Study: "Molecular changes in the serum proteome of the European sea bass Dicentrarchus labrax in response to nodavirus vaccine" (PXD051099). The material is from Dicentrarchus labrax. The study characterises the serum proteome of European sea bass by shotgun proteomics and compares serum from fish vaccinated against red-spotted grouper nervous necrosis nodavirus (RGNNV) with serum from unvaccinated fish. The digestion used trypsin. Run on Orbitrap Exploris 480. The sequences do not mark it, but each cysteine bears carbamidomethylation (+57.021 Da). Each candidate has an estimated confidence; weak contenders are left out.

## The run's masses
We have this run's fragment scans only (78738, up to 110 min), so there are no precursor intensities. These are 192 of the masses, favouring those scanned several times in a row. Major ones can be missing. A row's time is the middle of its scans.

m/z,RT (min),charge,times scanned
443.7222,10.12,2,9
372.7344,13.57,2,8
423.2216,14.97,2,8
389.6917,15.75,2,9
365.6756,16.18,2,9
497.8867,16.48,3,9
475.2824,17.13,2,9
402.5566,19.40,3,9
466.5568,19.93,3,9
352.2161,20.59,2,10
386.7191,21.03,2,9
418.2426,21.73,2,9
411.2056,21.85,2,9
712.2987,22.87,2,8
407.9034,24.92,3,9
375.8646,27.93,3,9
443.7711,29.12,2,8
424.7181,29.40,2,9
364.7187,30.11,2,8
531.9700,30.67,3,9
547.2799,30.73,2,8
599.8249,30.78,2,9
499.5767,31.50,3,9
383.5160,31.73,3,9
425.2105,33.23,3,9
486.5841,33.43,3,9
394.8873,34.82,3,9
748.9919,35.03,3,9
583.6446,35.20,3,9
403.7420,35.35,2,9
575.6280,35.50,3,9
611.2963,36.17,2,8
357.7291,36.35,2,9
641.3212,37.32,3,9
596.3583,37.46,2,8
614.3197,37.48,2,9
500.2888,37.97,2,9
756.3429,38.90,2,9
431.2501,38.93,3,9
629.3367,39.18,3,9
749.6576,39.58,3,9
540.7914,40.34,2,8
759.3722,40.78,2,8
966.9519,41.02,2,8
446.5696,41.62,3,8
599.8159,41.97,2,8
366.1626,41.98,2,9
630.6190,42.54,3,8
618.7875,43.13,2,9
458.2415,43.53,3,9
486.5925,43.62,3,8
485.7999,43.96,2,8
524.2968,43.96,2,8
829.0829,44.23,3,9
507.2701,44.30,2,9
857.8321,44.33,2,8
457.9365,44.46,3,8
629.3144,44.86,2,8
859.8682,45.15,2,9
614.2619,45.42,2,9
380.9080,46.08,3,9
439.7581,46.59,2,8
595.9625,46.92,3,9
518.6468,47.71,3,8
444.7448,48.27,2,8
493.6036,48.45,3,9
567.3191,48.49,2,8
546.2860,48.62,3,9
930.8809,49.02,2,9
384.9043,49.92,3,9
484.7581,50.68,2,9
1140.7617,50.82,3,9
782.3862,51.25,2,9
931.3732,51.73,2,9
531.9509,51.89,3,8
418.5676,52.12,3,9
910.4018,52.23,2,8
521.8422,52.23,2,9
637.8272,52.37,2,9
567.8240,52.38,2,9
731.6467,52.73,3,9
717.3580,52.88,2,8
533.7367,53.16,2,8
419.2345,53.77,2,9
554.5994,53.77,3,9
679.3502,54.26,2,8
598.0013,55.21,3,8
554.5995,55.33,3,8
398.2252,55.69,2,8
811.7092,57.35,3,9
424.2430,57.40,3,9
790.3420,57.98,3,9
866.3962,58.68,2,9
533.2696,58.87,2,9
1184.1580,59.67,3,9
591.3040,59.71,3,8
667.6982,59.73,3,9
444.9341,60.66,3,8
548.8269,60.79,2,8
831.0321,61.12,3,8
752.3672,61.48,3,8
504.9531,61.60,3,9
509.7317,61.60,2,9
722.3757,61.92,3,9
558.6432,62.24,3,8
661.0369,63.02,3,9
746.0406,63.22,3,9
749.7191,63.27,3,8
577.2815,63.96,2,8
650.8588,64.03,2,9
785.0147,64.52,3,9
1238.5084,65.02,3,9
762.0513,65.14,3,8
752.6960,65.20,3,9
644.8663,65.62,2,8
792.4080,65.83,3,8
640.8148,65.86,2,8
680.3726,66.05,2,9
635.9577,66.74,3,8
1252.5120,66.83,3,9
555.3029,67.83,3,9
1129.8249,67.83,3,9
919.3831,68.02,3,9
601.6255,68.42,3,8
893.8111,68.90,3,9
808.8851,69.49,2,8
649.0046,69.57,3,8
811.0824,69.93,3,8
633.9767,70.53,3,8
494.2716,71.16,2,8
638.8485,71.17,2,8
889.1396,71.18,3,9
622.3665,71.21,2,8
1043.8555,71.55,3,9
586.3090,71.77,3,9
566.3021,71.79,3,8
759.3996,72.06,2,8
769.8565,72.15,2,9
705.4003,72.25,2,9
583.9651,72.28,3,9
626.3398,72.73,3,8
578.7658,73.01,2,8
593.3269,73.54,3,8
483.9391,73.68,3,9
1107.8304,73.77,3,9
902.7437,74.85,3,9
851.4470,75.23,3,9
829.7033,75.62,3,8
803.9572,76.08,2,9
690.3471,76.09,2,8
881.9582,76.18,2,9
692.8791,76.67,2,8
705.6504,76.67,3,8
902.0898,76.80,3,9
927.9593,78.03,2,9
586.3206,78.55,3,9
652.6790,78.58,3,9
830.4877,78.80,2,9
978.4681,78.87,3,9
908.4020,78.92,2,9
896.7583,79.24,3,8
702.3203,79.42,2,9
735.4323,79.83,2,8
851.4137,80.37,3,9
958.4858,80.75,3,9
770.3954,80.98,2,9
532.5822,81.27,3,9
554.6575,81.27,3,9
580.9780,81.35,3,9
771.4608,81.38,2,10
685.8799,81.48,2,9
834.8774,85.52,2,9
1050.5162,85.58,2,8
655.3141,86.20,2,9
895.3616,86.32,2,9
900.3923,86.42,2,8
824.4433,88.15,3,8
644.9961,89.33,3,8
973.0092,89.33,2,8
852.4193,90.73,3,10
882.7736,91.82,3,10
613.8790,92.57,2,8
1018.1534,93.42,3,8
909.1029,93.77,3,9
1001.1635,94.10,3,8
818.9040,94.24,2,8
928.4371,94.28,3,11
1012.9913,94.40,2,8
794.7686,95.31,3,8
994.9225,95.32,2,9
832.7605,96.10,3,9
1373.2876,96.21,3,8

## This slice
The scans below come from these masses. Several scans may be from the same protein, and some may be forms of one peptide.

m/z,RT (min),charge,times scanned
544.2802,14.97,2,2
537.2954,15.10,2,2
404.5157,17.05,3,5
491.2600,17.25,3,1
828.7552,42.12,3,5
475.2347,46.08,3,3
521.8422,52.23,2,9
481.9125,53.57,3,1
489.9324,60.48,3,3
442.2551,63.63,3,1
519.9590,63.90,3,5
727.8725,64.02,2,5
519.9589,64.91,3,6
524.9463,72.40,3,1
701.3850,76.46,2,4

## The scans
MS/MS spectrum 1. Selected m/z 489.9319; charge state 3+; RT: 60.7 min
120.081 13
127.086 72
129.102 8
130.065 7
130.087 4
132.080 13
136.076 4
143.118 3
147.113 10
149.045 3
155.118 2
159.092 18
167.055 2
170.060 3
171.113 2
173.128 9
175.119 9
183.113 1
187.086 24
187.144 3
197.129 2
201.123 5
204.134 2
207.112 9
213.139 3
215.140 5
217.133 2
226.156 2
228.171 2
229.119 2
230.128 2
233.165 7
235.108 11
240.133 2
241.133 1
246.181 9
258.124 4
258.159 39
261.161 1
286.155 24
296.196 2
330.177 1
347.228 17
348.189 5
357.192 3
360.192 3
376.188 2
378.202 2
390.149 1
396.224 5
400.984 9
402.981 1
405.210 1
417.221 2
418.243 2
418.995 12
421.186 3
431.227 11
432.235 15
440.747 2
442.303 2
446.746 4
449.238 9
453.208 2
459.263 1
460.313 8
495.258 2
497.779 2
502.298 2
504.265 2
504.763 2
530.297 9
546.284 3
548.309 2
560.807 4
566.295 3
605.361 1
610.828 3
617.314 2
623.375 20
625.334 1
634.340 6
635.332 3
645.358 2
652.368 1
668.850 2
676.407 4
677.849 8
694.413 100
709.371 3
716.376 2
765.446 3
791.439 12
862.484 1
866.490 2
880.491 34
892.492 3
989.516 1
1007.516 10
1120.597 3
Assigned peaks: 175.12 y1 +R; 453.21 y3 +YD; 566.30 y4 +I; 791.44 y6 +PK; 396.22 y6++; 892.49 y7 +T; 446.75 y7++; 1007.52 y8 +D; 504.27 y8++; 1120.60 y9 +I; 560.81 y9++; 634.34 y10++ +F; 677.85 y11++ +S; 201.12 b2 +LS; 348.19 b3 +F; 989.52 y8-H2O; 495.26 y8-H2O++; 625.33 y10-H2O++; 668.85 y11-H2O++; 183.11 b2-H2O; 330.18 b3-H2O; 173.13 a2; 120.08 immonium F; 136.08 immonium Y; 504.76 y8++ isotope
Best candidate: LSFIDTPKIYDR (99%)
From: a variant or close relative of Alpha-2-macroglobulin (LOC127362165, A0A8P4G730)
Probably co-isolated: VWAYLTVK (2+, m/z 490.28): 147.11 y1; 246.18 y2; 286.16 b2; 347.23 y3; 357.19 b3; 460.31 y4; 623.38 y5; 694.41 y6; 880.49 y7

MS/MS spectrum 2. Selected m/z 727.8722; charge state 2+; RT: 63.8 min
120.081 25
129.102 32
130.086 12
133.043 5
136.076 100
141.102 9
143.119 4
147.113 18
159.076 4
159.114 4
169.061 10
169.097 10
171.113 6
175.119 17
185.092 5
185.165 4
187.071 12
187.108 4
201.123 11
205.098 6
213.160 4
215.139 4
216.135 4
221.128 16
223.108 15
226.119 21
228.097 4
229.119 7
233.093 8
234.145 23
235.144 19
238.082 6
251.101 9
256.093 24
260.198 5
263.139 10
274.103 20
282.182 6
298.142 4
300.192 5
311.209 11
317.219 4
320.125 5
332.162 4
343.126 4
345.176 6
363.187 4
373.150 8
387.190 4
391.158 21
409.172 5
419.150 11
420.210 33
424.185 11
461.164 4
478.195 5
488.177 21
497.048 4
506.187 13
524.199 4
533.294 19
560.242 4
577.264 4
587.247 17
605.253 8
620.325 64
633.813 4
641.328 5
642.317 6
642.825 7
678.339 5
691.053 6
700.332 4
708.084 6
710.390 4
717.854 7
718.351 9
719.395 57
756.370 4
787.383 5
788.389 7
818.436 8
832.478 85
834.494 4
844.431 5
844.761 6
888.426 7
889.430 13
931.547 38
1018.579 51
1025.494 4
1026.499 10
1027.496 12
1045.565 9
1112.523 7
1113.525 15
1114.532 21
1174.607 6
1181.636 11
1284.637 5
Assigned peaks: 147.11 y1 +K; 234.15 y2 +S; 363.19 y3 +E; 420.21 y4 +G; 533.29 y5 +I; 620.33 y6 +S; 719.40 y7 +V; 832.48 y8 +I; 931.55 y9 +V; 1018.58 y10 +S; 1181.64 y11 +Y; 187.07 b2 +EG; 274.10 b3 +S; 524.20 b5 +YS; 129.10 y1-H2O; 130.09 y1-NH3; 216.14 y2-H2O; 345.18 y3-H2O; 169.06 b2-H2O; 256.09 b3-H2O; 506.19 b5-H2O; 605.25 b6-H2O; 159.08 a2; 143.12 internal-IG-CO; 159.11 internal-SV-CO; 169.10 internal-SV-H2O; 171.11 internal-IG; 185.17 internal-VI-CO; 187.11 internal-SV; 201.12 internal-SI; 213.16 internal-VI; 223.11 internal-SY-CO; 233.09 internal-SY-H2O; 251.10 internal-SY; 282.18 internal-SVI-H2O; 300.19 internal-SVI; 387.19 internal-SIGE; 136.08 immonium Y
Best candidate: EGSYSVIVSIGESK (99%)
From: a variant or close relative of Alpha-2-macroglobulin (LOC127362165, A0A8P4G730)

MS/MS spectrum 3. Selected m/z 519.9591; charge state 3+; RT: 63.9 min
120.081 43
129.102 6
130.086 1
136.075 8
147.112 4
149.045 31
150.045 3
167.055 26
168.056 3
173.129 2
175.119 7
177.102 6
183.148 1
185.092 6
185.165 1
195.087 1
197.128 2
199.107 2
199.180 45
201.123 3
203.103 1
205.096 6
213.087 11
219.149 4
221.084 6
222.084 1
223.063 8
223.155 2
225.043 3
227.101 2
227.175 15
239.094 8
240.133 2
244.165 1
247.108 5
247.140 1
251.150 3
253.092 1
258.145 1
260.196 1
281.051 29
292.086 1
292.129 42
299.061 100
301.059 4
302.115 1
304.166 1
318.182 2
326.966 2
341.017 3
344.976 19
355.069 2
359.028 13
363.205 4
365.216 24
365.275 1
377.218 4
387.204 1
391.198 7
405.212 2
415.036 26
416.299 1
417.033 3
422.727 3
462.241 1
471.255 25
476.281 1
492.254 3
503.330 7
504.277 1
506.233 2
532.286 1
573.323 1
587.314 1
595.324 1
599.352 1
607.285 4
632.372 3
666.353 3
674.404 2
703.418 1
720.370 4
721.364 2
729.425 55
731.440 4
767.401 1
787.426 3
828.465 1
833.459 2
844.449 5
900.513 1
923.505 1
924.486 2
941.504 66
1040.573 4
Assigned peaks: 175.12 y1 +R; 416.30 y3 +LK; 503.33 y4 +S; 632.37 y5 +E; 729.43 y6 +P; 365.22 y6++; 844.45 y7 +D; 422.73 y7++; 941.50 y8 +P; 471.26 y8++; 1040.57 y9 +V; 666.35 y12++ +SGF; 227.18 b2 +IL; 924.49 y8-NH3; 599.35 b6-H2O; 199.18 a2; 240.13 internal-LSG-H2O; 258.15 internal-LSG; 292.13 internal-SGF; 304.17 internal-GFV; 391.20 internal-SGFV; 405.21 internal-LSGF; 120.08 immonium F
Best candidate: ILSGFVPDPESLKR (99%)
From: a variant or close relative of Alpha-2-macroglobulin (LOC127362165, A0A8P4G730)
Probably co-isolated: GFLIDGYPR (2+, m/z 519.27): 205.10 b2; 318.18 b3; 492.25 y4; 607.29 y5; 720.37 y6

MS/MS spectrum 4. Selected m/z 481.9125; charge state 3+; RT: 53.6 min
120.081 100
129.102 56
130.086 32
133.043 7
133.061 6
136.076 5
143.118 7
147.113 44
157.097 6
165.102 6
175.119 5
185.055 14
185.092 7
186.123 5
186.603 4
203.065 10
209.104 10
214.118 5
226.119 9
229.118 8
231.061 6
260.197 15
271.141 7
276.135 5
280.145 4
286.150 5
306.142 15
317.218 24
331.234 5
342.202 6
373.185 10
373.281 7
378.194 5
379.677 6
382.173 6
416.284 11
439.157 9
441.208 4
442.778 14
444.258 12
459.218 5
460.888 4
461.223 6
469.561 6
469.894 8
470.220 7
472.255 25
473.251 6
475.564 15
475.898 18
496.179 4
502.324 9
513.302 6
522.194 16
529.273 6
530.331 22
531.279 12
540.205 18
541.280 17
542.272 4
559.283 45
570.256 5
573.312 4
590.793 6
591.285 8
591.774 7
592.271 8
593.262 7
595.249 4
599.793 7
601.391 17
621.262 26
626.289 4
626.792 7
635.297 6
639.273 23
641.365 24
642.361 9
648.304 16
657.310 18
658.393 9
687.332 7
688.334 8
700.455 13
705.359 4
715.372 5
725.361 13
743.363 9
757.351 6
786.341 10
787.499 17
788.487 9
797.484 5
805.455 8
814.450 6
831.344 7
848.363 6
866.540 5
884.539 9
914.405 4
Assigned peaks: 147.11 y1 +K; 260.20 y2 +L; 317.22 y3 +G; 416.28 y4 +V; 530.33 y5 +N; 658.39 y6 +Q; 805.46 y7 +F; 231.06 b2 +DD; 439.16 b4 +AH; 540.21 b5 +T; 639.27 b6 +V; 786.34 b7 +F; 914.41 b8 +Q; 129.10 y1-H2O; 130.09 y1-NH3; 513.30 y5-NH3; 641.37 y6-NH3; 444.26 y8-NH3++; 522.19 b5-H2O; 621.26 b6-H2O; 203.07 a2; 271.14 internal-NVG; 120.08 immonium F
Best candidate: DDAHTVFQNVGLK (99%)
From: a variant or close relative of Alpha-2-macroglobulin (LOC127362165, A0A8P4G730)

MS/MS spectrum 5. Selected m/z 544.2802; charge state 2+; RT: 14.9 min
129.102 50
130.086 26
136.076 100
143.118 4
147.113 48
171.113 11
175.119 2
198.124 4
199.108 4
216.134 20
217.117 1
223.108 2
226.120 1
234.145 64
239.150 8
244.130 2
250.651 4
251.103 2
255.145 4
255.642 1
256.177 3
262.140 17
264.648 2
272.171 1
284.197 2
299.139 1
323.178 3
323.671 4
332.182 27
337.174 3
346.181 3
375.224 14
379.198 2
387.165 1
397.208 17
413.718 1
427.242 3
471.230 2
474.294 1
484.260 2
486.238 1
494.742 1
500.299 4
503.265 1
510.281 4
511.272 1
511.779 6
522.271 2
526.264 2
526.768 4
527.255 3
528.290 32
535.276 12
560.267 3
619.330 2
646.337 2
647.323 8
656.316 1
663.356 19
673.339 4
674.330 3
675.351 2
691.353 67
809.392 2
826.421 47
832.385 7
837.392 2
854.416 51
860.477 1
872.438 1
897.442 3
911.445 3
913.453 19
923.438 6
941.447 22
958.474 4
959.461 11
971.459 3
Assigned peaks: 147.11 y1 +K; 234.15 y2 +S; 397.21 y3 +Y; 560.27 y4 +Y; 832.39 y7 +GNT; 494.74 y8++ +R; 256.18 b2 +VR; 427.24 b4 +GN; 528.29 b5 +T; 264.65 b5++; 691.35 b6 +Y; 346.18 b6++; 854.42 b7 +Y; 941.45 b8 +S; 471.23 b8++; 129.10 y1-H2O; 130.09 y1-NH3; 216.13 y2-H2O; 217.12 y2-NH3; 379.20 y3-H2O; 971.46 y8-NH3; 486.24 y8-NH3++; 239.15 b2-NH3; 510.28 b5-H2O; 255.64 b5-H2O++; 673.34 b6-H2O; 674.33 b6-NH3; 337.17 b6-H2O++; 837.39 b7-NH3; 923.44 b8-H2O; 663.36 a6; 826.42 a7; 913.45 a8; 535.28 precursor-H2O++; 223.11 internal-YS-CO; 251.10 internal-YS; 136.08 immonium Y
Best candidate: VRGNTYYSK (99%)
From: a variant or close relative of Alpha-2-macroglobulin (LOC127362165, A0A8P4G730)

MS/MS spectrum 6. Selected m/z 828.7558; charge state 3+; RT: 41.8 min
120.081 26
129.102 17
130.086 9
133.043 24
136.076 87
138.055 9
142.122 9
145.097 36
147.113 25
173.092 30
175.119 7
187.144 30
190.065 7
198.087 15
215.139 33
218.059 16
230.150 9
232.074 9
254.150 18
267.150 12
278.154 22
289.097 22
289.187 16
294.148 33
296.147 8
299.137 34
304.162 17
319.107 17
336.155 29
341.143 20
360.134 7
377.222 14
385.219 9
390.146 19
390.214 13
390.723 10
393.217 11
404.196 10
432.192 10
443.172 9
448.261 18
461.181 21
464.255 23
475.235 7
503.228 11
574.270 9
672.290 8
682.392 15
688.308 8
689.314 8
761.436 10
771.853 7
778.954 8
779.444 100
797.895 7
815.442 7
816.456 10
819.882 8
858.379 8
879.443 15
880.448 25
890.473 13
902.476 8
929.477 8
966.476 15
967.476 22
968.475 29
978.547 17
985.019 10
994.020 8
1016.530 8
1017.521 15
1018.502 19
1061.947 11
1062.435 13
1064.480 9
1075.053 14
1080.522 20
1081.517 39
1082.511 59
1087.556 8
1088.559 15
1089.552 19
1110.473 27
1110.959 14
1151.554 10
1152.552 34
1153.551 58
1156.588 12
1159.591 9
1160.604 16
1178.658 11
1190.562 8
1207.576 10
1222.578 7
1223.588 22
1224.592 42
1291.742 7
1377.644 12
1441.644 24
Assigned peaks: 147.11 y1 +K; 385.22 y3 +HT; 682.39 y6 +PSL; 779.44 y7 +P; 978.55 y9 +AQ; 1178.66 y11 +SL; 1291.74 y12 +L; 778.95 y14++ +HK; 1075.05 y19++; 1156.59 y20++ +Y; 173.09 b2 +TA; 336.16 b3 +Y; 129.10 y1-H2O; 130.09 y1-NH3; 230.15 y2-H2O; 761.44 y7-H2O; 890.47 y8-NH3; 985.02 y18-NH3++; 688.31 b12-H2O++; 145.10 a2; 136.08 immonium Y
Best candidate: TAYYQDADHKLSLAQPPSLHTK (99%)
From: a variant or close relative of Alpha-2-macroglobulin (LOC127362165, A0A8P4G730)
Probably co-isolated: ITGCAANSGMNIAVM[Oxidation]K (2+, m/z 827.39): 215.14 b2; 294.15 y2; 393.22 y3; 432.19 b4; 464.26 y4; 503.23 b5; 574.27 b6; 879.44 y8; 966.48 y9; 1080.52 y10; 1151.55 y11

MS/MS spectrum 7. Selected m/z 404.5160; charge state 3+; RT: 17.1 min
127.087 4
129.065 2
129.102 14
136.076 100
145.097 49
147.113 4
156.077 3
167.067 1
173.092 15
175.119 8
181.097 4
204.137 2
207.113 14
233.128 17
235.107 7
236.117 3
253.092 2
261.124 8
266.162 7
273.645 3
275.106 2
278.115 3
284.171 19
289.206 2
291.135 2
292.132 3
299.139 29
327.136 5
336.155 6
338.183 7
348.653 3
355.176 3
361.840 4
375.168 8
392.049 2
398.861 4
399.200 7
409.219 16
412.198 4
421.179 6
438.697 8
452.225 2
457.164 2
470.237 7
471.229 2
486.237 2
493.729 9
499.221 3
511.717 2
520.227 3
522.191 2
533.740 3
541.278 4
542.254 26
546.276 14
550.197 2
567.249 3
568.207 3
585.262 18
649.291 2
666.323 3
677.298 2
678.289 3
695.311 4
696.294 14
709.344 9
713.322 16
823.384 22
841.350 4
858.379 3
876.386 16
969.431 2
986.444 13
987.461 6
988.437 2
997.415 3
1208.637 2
Relative to scan 6, this peptide measures about 1272.72 Da lighter. Recurring here: that scan's b2, b3 and y1. Shifted by that mass, divided by the ion's charge: scan 6's y19++ to 438.70 (y7++ here), y20++ to 520.23 (y8++ here).
Assigned peaks: 147.11 y1 +K; 284.17 y2 +H; 399.20 y3 +D; 470.24 y4 +A; 585.26 y5 +D; 713.32 y6 +Q; 876.39 y7 +Y; 438.70 y7++; 520.23 y8++ +Y; 173.09 b2 +TA; 336.16 b3 +Y; 499.22 b4 +Y; 129.10 y1-H2O; 266.16 y2-H2O; 452.23 y4-H2O; 567.25 y5-H2O; 695.31 y6-H2O; 696.29 y6-NH3; 348.65 y6-NH3++; 858.38 y7-H2O; 511.72 y8-NH3++; 145.10 a2; 207.11 internal-AY-CO; 235.11 internal-AY; 253.09 internal-DH; 292.13 internal-YQ; 299.14 internal-YY-CO; 327.14 internal-YY; 136.08 immonium Y
Best candidate: TAYYQDADHK (99%)
From: a variant or close relative of Alpha-2-macroglobulin (LOC127362165, A0A8P4G730)
Probably co-isolated: KPYNYHAYR (3+, m/z 404.54): 175.12 y1; 338.18 y2; 409.22 y3; 546.28 y4; 666.32 b5; 709.34 y5; 823.38 y6; 986.44 y7

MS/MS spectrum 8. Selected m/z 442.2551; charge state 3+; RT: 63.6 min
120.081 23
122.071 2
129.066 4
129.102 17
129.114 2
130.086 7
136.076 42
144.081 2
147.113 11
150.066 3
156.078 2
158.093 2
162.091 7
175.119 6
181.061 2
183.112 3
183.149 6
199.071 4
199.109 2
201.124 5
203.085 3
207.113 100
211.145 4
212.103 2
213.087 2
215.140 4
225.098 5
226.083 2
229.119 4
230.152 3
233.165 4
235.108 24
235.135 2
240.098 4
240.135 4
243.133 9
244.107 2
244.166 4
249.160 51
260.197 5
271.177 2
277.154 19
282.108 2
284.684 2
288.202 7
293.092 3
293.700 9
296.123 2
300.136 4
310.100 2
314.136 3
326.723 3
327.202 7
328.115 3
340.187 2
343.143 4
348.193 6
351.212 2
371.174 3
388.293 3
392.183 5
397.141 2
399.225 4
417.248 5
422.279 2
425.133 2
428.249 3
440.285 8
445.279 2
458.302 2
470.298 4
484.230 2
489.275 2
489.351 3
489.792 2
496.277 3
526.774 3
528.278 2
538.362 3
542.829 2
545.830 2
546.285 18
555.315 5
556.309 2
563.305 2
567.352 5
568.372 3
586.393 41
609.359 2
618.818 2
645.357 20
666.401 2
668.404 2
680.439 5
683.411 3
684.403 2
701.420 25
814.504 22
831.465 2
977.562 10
Assigned peaks: 147.11 y1 +K; 260.20 y2 +I; 388.29 y3 +K; 586.39 y5 +PT; 293.70 y5++; 701.42 y6 +D; 351.21 y6++; 814.50 y7 +I; 977.56 y8 +Y; 545.83 y9++ +I; 235.11 b2 +SF; 348.19 b3 +I; 129.10 y1-H2O; 130.09 y1-NH3; 683.41 y6-H2O; 207.11 a2; 199.11 internal-PT; 201.12 internal-ID-CO; 213.09 internal-DP; 229.12 internal-ID; 230.15 internal-TK; 249.16 internal-IY-CO; 277.15 internal-IY; 296.12 internal-DPT-H2O; 314.14 internal-DPT; 327.20 internal-PTK; 392.18 internal-YID; 440.29 internal-PTKI; 120.08 immonium F; 136.08 immonium Y
Best candidate: SFIYIDPTKIK (99%)
From: a variant or close relative of Alpha-2-macroglobulin (LOC127362165, A0A8P4G730)

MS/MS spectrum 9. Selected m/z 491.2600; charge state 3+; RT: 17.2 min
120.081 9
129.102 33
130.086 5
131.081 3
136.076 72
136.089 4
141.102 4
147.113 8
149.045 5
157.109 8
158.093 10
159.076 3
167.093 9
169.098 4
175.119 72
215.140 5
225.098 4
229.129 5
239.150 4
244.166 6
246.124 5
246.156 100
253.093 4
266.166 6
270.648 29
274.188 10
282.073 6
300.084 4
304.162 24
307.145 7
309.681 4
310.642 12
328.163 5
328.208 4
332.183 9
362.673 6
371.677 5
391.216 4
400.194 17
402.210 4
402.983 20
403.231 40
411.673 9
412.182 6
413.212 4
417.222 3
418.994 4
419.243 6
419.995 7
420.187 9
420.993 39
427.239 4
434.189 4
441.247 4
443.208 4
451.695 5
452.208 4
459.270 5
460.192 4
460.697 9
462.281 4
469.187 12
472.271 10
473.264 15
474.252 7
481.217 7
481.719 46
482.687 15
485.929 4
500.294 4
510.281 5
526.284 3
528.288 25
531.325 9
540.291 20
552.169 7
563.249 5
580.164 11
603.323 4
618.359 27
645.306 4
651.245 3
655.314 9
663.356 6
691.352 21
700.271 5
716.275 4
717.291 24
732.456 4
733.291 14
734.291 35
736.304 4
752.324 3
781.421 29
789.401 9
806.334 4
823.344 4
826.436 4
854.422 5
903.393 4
Relative to scan 5, this peptide measures about 384.21 Da heavier. Shared peaks include that scan's b4, b5, b6 and b7. Shifted by that mass: that scan's y1 to 531.33 (y4 here), y2 to 618.36 (y5 here), y3 to 781.42 (y6 here).
Assigned peaks: 175.12 y1 +R; 274.19 y2 +V; 403.23 y3 +E; 531.33 y4 +K; 266.17 y4++; 618.36 y5 +S; 309.68 y5++; 781.42 y6 +Y; 391.22 y6++; 427.24 b4; 528.29 b5 +T; 691.35 b6 +Y; 854.42 b7 +Y; 157.11 y1-H2O; 158.09 y1-NH3; 239.15 b2-NH3; 120.08 b2-NH3++; 510.28 b5-H2O; 500.29 a5; 663.36 a6; 136.08 immonium Y
Best candidate: VRGNTYYSKEVR (99%)
From: a variant or close relative of Alpha-2-macroglobulin (LOC127362165, A0A8P4G730)

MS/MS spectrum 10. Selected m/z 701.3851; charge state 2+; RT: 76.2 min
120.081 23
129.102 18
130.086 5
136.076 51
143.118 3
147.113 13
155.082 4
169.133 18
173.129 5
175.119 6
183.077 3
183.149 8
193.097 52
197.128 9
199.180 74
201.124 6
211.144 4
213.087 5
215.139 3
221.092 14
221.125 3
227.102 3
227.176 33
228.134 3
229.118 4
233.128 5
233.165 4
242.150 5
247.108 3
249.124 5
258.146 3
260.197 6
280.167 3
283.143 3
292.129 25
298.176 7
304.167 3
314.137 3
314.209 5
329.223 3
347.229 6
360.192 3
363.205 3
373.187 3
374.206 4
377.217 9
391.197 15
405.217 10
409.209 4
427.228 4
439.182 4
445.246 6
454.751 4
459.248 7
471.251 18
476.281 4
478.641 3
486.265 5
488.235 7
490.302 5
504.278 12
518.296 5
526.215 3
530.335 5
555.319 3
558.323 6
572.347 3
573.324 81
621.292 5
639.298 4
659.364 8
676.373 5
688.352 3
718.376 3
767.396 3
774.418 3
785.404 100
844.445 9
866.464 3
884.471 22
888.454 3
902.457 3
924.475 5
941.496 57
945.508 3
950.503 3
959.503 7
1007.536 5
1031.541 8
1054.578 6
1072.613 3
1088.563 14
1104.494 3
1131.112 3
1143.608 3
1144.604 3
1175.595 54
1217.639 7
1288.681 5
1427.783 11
Relative to scan 3, this peptide measures about 156.10 Da lighter. Shared peaks include scan 3's b2. Shifted by that mass: that scan's y3 to 260.20 (y2 here), y4 to 347.23 (y3 here), y6 to 573.32 (y5 here), y7 to 688.35 (y6 here), y8 to 785.40 (y7 here).
Assigned peaks: 147.11 y1 +K; 260.20 y2 +L; 347.23 y3 +S; 573.32 y5 +PE; 688.35 y6 +D; 785.40 y7 +P; 884.47 y8 +V; 1031.54 y9 +F; 1088.56 y10 +G; 1175.60 y11 +S; 1288.68 y12 +L; 227.18 b2 +IL; 314.21 b3 +S; 518.30 b5 +GF; 129.10 y1-H2O; 130.09 y1-NH3; 459.25 y4-NH3; 555.32 y5-H2O; 767.40 y7-H2O; 866.46 y8-H2O; 199.18 a2; 490.30 a5; 169.13 internal-VP-CO; 173.13 internal-LS-CO; 197.13 internal-VP; 201.12 internal-LS; 213.09 internal-PD; 227.10 internal-PE; 258.15 internal-LSG; 292.13 internal-SGF; 304.17 internal-GFV; 314.14 internal-PES; 391.20 internal-SGFV; 409.21 internal-VPDP; 439.18 internal-PDPE; 526.22 internal-PDPES; 639.30 internal-PDPESL; 120.08 immonium F
Best candidate: ILSGFVPDPESLK (99%)
From: a variant or close relative of Alpha-2-macroglobulin (LOC127362165, A0A8P4G730)

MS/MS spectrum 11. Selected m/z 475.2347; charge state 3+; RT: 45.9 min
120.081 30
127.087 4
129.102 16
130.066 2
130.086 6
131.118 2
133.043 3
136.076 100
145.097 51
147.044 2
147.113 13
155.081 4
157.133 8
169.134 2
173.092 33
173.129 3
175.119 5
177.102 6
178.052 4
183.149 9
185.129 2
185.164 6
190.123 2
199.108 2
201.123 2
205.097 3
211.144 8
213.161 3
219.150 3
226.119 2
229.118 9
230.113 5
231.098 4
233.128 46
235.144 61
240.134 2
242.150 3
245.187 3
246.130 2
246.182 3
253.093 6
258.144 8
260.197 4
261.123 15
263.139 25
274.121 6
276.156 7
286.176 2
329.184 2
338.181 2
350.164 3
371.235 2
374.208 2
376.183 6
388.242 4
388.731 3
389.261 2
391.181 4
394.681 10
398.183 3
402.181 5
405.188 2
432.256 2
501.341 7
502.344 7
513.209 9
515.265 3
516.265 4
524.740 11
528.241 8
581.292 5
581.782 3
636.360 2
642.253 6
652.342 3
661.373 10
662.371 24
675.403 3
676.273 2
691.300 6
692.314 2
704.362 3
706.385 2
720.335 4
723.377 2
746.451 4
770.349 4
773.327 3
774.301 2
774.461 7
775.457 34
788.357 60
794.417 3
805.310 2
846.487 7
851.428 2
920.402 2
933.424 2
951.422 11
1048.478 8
Assigned peaks: 147.11 y1 +K; 276.16 y2 +E; 391.18 y3 +D; 528.24 y4 +H; 691.30 y5 +Y; 788.36 y6 +P; 394.68 y6++; 951.42 y7 +Y; 1048.48 y8 +P; 524.74 y8++; 350.16 y8+++; 263.14 b2 +YV; 129.10 y1-H2O; 130.09 y1-NH3; 258.14 y2-H2O; 130.07 y2-NH3++; 770.35 y6-H2O; 235.14 a2; 183.15 internal-LP-CO; 185.16 internal-VL-CO; 211.14 internal-LP; 213.16 internal-VL; 233.13 internal-PY-CO; 253.09 internal-HD; 261.12 internal-PY; 374.21 internal-LPY; 398.18 internal-PYH; 513.21 internal-PYHD; 642.25 internal-PYHDE; 773.33 internal-PYPYHD; 136.08 immonium Y
Best candidate: YVLPYPYHDEK (99%)
From: a variant or close relative of Alpha-2-macroglobulin (LOC127362165, A0A8P4G730)

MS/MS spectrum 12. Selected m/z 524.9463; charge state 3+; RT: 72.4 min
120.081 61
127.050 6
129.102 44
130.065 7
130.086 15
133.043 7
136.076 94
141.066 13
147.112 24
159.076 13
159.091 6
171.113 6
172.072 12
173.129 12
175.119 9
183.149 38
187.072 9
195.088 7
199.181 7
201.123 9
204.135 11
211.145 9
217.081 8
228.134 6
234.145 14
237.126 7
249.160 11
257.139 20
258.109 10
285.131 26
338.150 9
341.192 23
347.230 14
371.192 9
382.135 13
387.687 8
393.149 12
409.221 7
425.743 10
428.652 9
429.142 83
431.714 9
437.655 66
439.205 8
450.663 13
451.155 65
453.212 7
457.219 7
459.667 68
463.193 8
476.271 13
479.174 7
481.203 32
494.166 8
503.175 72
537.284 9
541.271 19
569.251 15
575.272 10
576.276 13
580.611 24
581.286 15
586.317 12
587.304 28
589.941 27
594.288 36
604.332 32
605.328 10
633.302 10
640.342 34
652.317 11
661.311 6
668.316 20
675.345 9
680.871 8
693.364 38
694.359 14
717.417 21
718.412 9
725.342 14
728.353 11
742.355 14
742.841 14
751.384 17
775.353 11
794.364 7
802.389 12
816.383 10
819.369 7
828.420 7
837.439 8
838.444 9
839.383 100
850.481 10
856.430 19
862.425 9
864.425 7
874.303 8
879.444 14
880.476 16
Assigned peaks: 147.11 y1 +K; 234.15 y2 +S; 347.23 y3 +L; 476.27 y4 +E; 604.33 y5 +Q; 717.42 y6 +I; 880.48 y7 +Y; 382.14 b3 +EDH; 481.20 b4 +V; 594.29 b5 +L; 693.36 b6 +V; 856.43 b7 +Y; 129.10 y1-H2O; 130.09 y1-NH3; 586.32 y5-H2O; 587.30 y5-NH3; 463.19 b4-H2O; 576.28 b5-H2O; 675.35 b6-H2O; 217.08 a2; 453.21 a4; 828.42 a7; 371.19 internal-IQE; 136.08 immonium Y
Best candidate: EDHVLVYIQELSK (99%)
From: a variant or close relative of Alpha-2-macroglobulin (LOC127362165, A0A8P4G730)

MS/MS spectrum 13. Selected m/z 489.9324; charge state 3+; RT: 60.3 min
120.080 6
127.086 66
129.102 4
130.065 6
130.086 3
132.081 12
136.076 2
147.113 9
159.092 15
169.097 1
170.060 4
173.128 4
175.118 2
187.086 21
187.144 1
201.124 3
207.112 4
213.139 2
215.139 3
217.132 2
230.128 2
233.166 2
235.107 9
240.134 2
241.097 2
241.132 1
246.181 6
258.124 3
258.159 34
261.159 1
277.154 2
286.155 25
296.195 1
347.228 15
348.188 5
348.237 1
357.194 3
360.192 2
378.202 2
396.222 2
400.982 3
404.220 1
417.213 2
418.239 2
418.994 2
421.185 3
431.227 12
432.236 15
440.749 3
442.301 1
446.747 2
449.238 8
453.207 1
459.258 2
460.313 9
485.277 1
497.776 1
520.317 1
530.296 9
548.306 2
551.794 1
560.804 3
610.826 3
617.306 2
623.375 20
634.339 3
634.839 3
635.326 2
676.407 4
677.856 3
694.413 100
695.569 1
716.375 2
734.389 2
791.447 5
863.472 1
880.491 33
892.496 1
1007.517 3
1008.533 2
The same precursor as scan 1 and at about the same time. Recurring here: scan 1's y6, y6++, y7, y7++, y8, y9++, y10++ and y11++.
Assigned peaks: 175.12 y1 +R; 453.21 y3 +YD; 791.45 y6 +PKI; 396.22 y6++; 892.50 y7 +T; 446.75 y7++; 1007.52 y8 +D; 560.80 y9++ +I; 634.34 y10++ +F; 677.86 y11++ +S; 201.12 b2 +LS; 348.19 b3 +F; 551.79 y9-H2O++; 173.13 a2; 120.08 immonium F; 136.08 immonium Y; 634.84 y10++ isotope
Best candidate: LSFIDTPKIYDR (90%)
From: a variant or close relative of Alpha-2-macroglobulin (LOC127362165, A0A8P4G730)
Probably co-isolated: VWAYLTVK (2+, m/z 490.28): 147.11 y1; 246.18 y2; 286.16 b2; 347.23 y3; 357.19 b3; 460.31 y4; 623.38 y5; 694.41 y6; 734.39 b6; 880.49 y7

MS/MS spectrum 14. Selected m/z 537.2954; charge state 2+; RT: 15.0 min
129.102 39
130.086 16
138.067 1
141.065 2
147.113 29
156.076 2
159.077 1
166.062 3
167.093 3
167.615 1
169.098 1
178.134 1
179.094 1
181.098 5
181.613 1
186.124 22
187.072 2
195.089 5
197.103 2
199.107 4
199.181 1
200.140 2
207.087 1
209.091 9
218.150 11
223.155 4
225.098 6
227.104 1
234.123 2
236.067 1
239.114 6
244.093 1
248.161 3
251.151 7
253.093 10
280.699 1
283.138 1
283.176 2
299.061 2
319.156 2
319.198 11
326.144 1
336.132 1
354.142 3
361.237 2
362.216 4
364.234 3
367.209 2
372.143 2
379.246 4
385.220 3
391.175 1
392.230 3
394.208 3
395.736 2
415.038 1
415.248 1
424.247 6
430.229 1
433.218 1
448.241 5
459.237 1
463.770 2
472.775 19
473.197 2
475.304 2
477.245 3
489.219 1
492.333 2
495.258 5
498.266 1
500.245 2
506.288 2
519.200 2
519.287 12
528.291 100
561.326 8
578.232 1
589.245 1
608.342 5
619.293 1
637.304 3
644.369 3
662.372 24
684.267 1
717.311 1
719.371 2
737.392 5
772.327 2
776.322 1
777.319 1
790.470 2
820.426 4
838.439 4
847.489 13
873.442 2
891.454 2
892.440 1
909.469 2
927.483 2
Assigned peaks: 147.11 y1 +K; 218.15 y2 +A; 319.20 y3 +T; 448.24 y4 +E; 561.33 y5 +L; 662.37 y6 +T; 790.47 y7 +K; 395.74 y7++; 847.49 y8 +G; 424.25 y8++; 472.78 y9++ +P; 227.10 b2 +EP; 927.48 b9; 129.10 y1-H2O; 130.09 y1-NH3; 200.14 y2-H2O; 430.23 y4-H2O; 463.77 y9-H2O++; 209.09 b2-H2O; 394.21 b4-H2O; 495.26 b5-H2O; 608.34 b6-H2O; 838.44 b8-H2O; 909.47 b9-H2O; 199.11 a2; 528.29 precursor-H2O++; 186.12 internal-GK; 283.18 internal-PGK
Best candidate: EPGKTLETAK (99%)
From: a variant or close relative of Alpha-2-macroglobulin (LOC127362165, A0A8P4G730)

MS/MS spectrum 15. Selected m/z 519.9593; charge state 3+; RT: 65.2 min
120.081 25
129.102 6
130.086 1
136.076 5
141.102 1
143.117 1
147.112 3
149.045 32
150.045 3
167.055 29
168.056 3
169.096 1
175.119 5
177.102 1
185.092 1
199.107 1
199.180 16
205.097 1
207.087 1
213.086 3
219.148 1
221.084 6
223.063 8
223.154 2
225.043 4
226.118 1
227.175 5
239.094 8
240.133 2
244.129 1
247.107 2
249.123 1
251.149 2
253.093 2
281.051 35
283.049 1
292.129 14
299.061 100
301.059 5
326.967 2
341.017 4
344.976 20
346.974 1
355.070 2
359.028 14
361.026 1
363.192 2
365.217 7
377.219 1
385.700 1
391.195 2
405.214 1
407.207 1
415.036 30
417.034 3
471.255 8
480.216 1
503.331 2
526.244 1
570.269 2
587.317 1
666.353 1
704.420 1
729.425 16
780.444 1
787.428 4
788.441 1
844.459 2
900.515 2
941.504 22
Same precursor as scan 3. The peaks in common include scan 3's y1, y4, y6, y6++, y7, y8, y8++ and y12++.
Assigned peaks: 175.12 y1 +R; 503.33 y4 +SLK; 729.43 y6 +PE; 365.22 y6++; 844.46 y7 +D; 941.50 y8 +P; 471.26 y8++; 666.35 y12++; 227.18 b2 +IL; 199.18 a2; 292.13 internal-SGF; 391.20 internal-SGFV; 405.21 internal-LSGF; 120.08 immonium F
Best candidate: ILSGFVPDPESLKR (90%)
From: a variant or close relative of Alpha-2-macroglobulin (LOC127362165, A0A8P4G730)

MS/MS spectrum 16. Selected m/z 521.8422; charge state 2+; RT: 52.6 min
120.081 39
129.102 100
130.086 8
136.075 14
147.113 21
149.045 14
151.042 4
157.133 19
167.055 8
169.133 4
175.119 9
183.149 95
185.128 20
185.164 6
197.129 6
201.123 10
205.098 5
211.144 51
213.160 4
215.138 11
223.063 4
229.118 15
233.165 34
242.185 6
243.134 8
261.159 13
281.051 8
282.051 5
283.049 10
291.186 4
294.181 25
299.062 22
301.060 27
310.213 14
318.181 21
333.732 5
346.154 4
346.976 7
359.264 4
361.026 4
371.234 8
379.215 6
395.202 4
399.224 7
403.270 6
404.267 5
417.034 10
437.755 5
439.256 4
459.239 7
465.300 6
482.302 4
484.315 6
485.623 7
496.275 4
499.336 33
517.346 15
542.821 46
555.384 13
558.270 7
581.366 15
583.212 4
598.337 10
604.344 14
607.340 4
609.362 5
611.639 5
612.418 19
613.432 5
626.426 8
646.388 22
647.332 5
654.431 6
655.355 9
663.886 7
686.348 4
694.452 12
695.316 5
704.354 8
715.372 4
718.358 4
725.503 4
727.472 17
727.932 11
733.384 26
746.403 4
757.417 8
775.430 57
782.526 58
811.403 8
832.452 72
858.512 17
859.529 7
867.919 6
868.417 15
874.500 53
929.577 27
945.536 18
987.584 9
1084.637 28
Assigned peaks: 147.11 y1 +K; 499.34 y4 +PVR; 612.42 y5 +L; 725.50 y6 +L; 782.53 y7 +G; 465.30 y8++ +F; 261.16 b2 +IF; 318.18 b3 +G; 129.10 y1-H2O; 130.09 y1-NH3; 233.17 a2; 120.08 immonium F
Best candidate: IFGLLPVRK (99%)
From: a variant or close relative of Alpha-2-macroglobulin (LOC127362165, A0A8P4G730)
Probably co-isolated: IAMTAPVIVK (2+, m/z 521.82): 185.13 b2; 359.26 y3; 555.38 y5; 626.43 y6; 727.47 y7; 858.51 y8

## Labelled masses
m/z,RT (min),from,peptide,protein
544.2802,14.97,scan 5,VRGNTYYSK,a variant or close relative of Alpha-2-macroglobulin (A0A8P4G730)
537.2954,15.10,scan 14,EPGKTLETAK,a variant or close relative of Alpha-2-macroglobulin (A0A8P4G730)
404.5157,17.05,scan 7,TAYYQDADHK,a variant or close relative of Alpha-2-macroglobulin (A0A8P4G730)
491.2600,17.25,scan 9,VRGNTYYSKEVR,a variant or close relative of Alpha-2-macroglobulin (A0A8P4G730)
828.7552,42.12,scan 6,TAYYQDADHKLSLAQPPSLHTK,a variant or close relative of Alpha-2-macroglobulin (A0A8P4G730)
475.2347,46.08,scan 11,YVLPYPYHDEK,a variant or close relative of Alpha-2-macroglobulin (A0A8P4G730)
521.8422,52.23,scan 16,IFGLLPVRK,a variant or close relative of Alpha-2-macroglobulin (A0A8P4G730)
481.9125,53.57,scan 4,DDAHTVFQNVGLK,a variant or close relative of Alpha-2-macroglobulin (A0A8P4G730)
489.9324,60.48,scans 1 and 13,LSFIDTPKIYDR,a variant or close relative of Alpha-2-macroglobulin (A0A8P4G730)
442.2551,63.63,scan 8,SFIYIDPTKIK,a variant or close relative of Alpha-2-macroglobulin (A0A8P4G730)
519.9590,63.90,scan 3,ILSGFVPDPESLKR,a variant or close relative of Alpha-2-macroglobulin (A0A8P4G730)
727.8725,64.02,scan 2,EGSYSVIVSIGESK,a variant or close relative of Alpha-2-macroglobulin (A0A8P4G730)
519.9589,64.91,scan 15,ILSGFVPDPESLKR,a variant or close relative of Alpha-2-macroglobulin (A0A8P4G730)
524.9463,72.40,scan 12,EDHVLVYIQELSK,a variant or close relative of Alpha-2-macroglobulin (A0A8P4G730)
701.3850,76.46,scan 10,ILSGFVPDPESLK,a variant or close relative of Alpha-2-macroglobulin (A0A8P4G730)

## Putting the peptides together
- Scans 1, 2, 3, 4, 5, 6, 7, 8, 9, 10, 11, 12, 13, 14, 15 and 16: 14 peptides of Alpha-2-macroglobulin (LOC127362165, A0A8P4G730) or of its close relatives.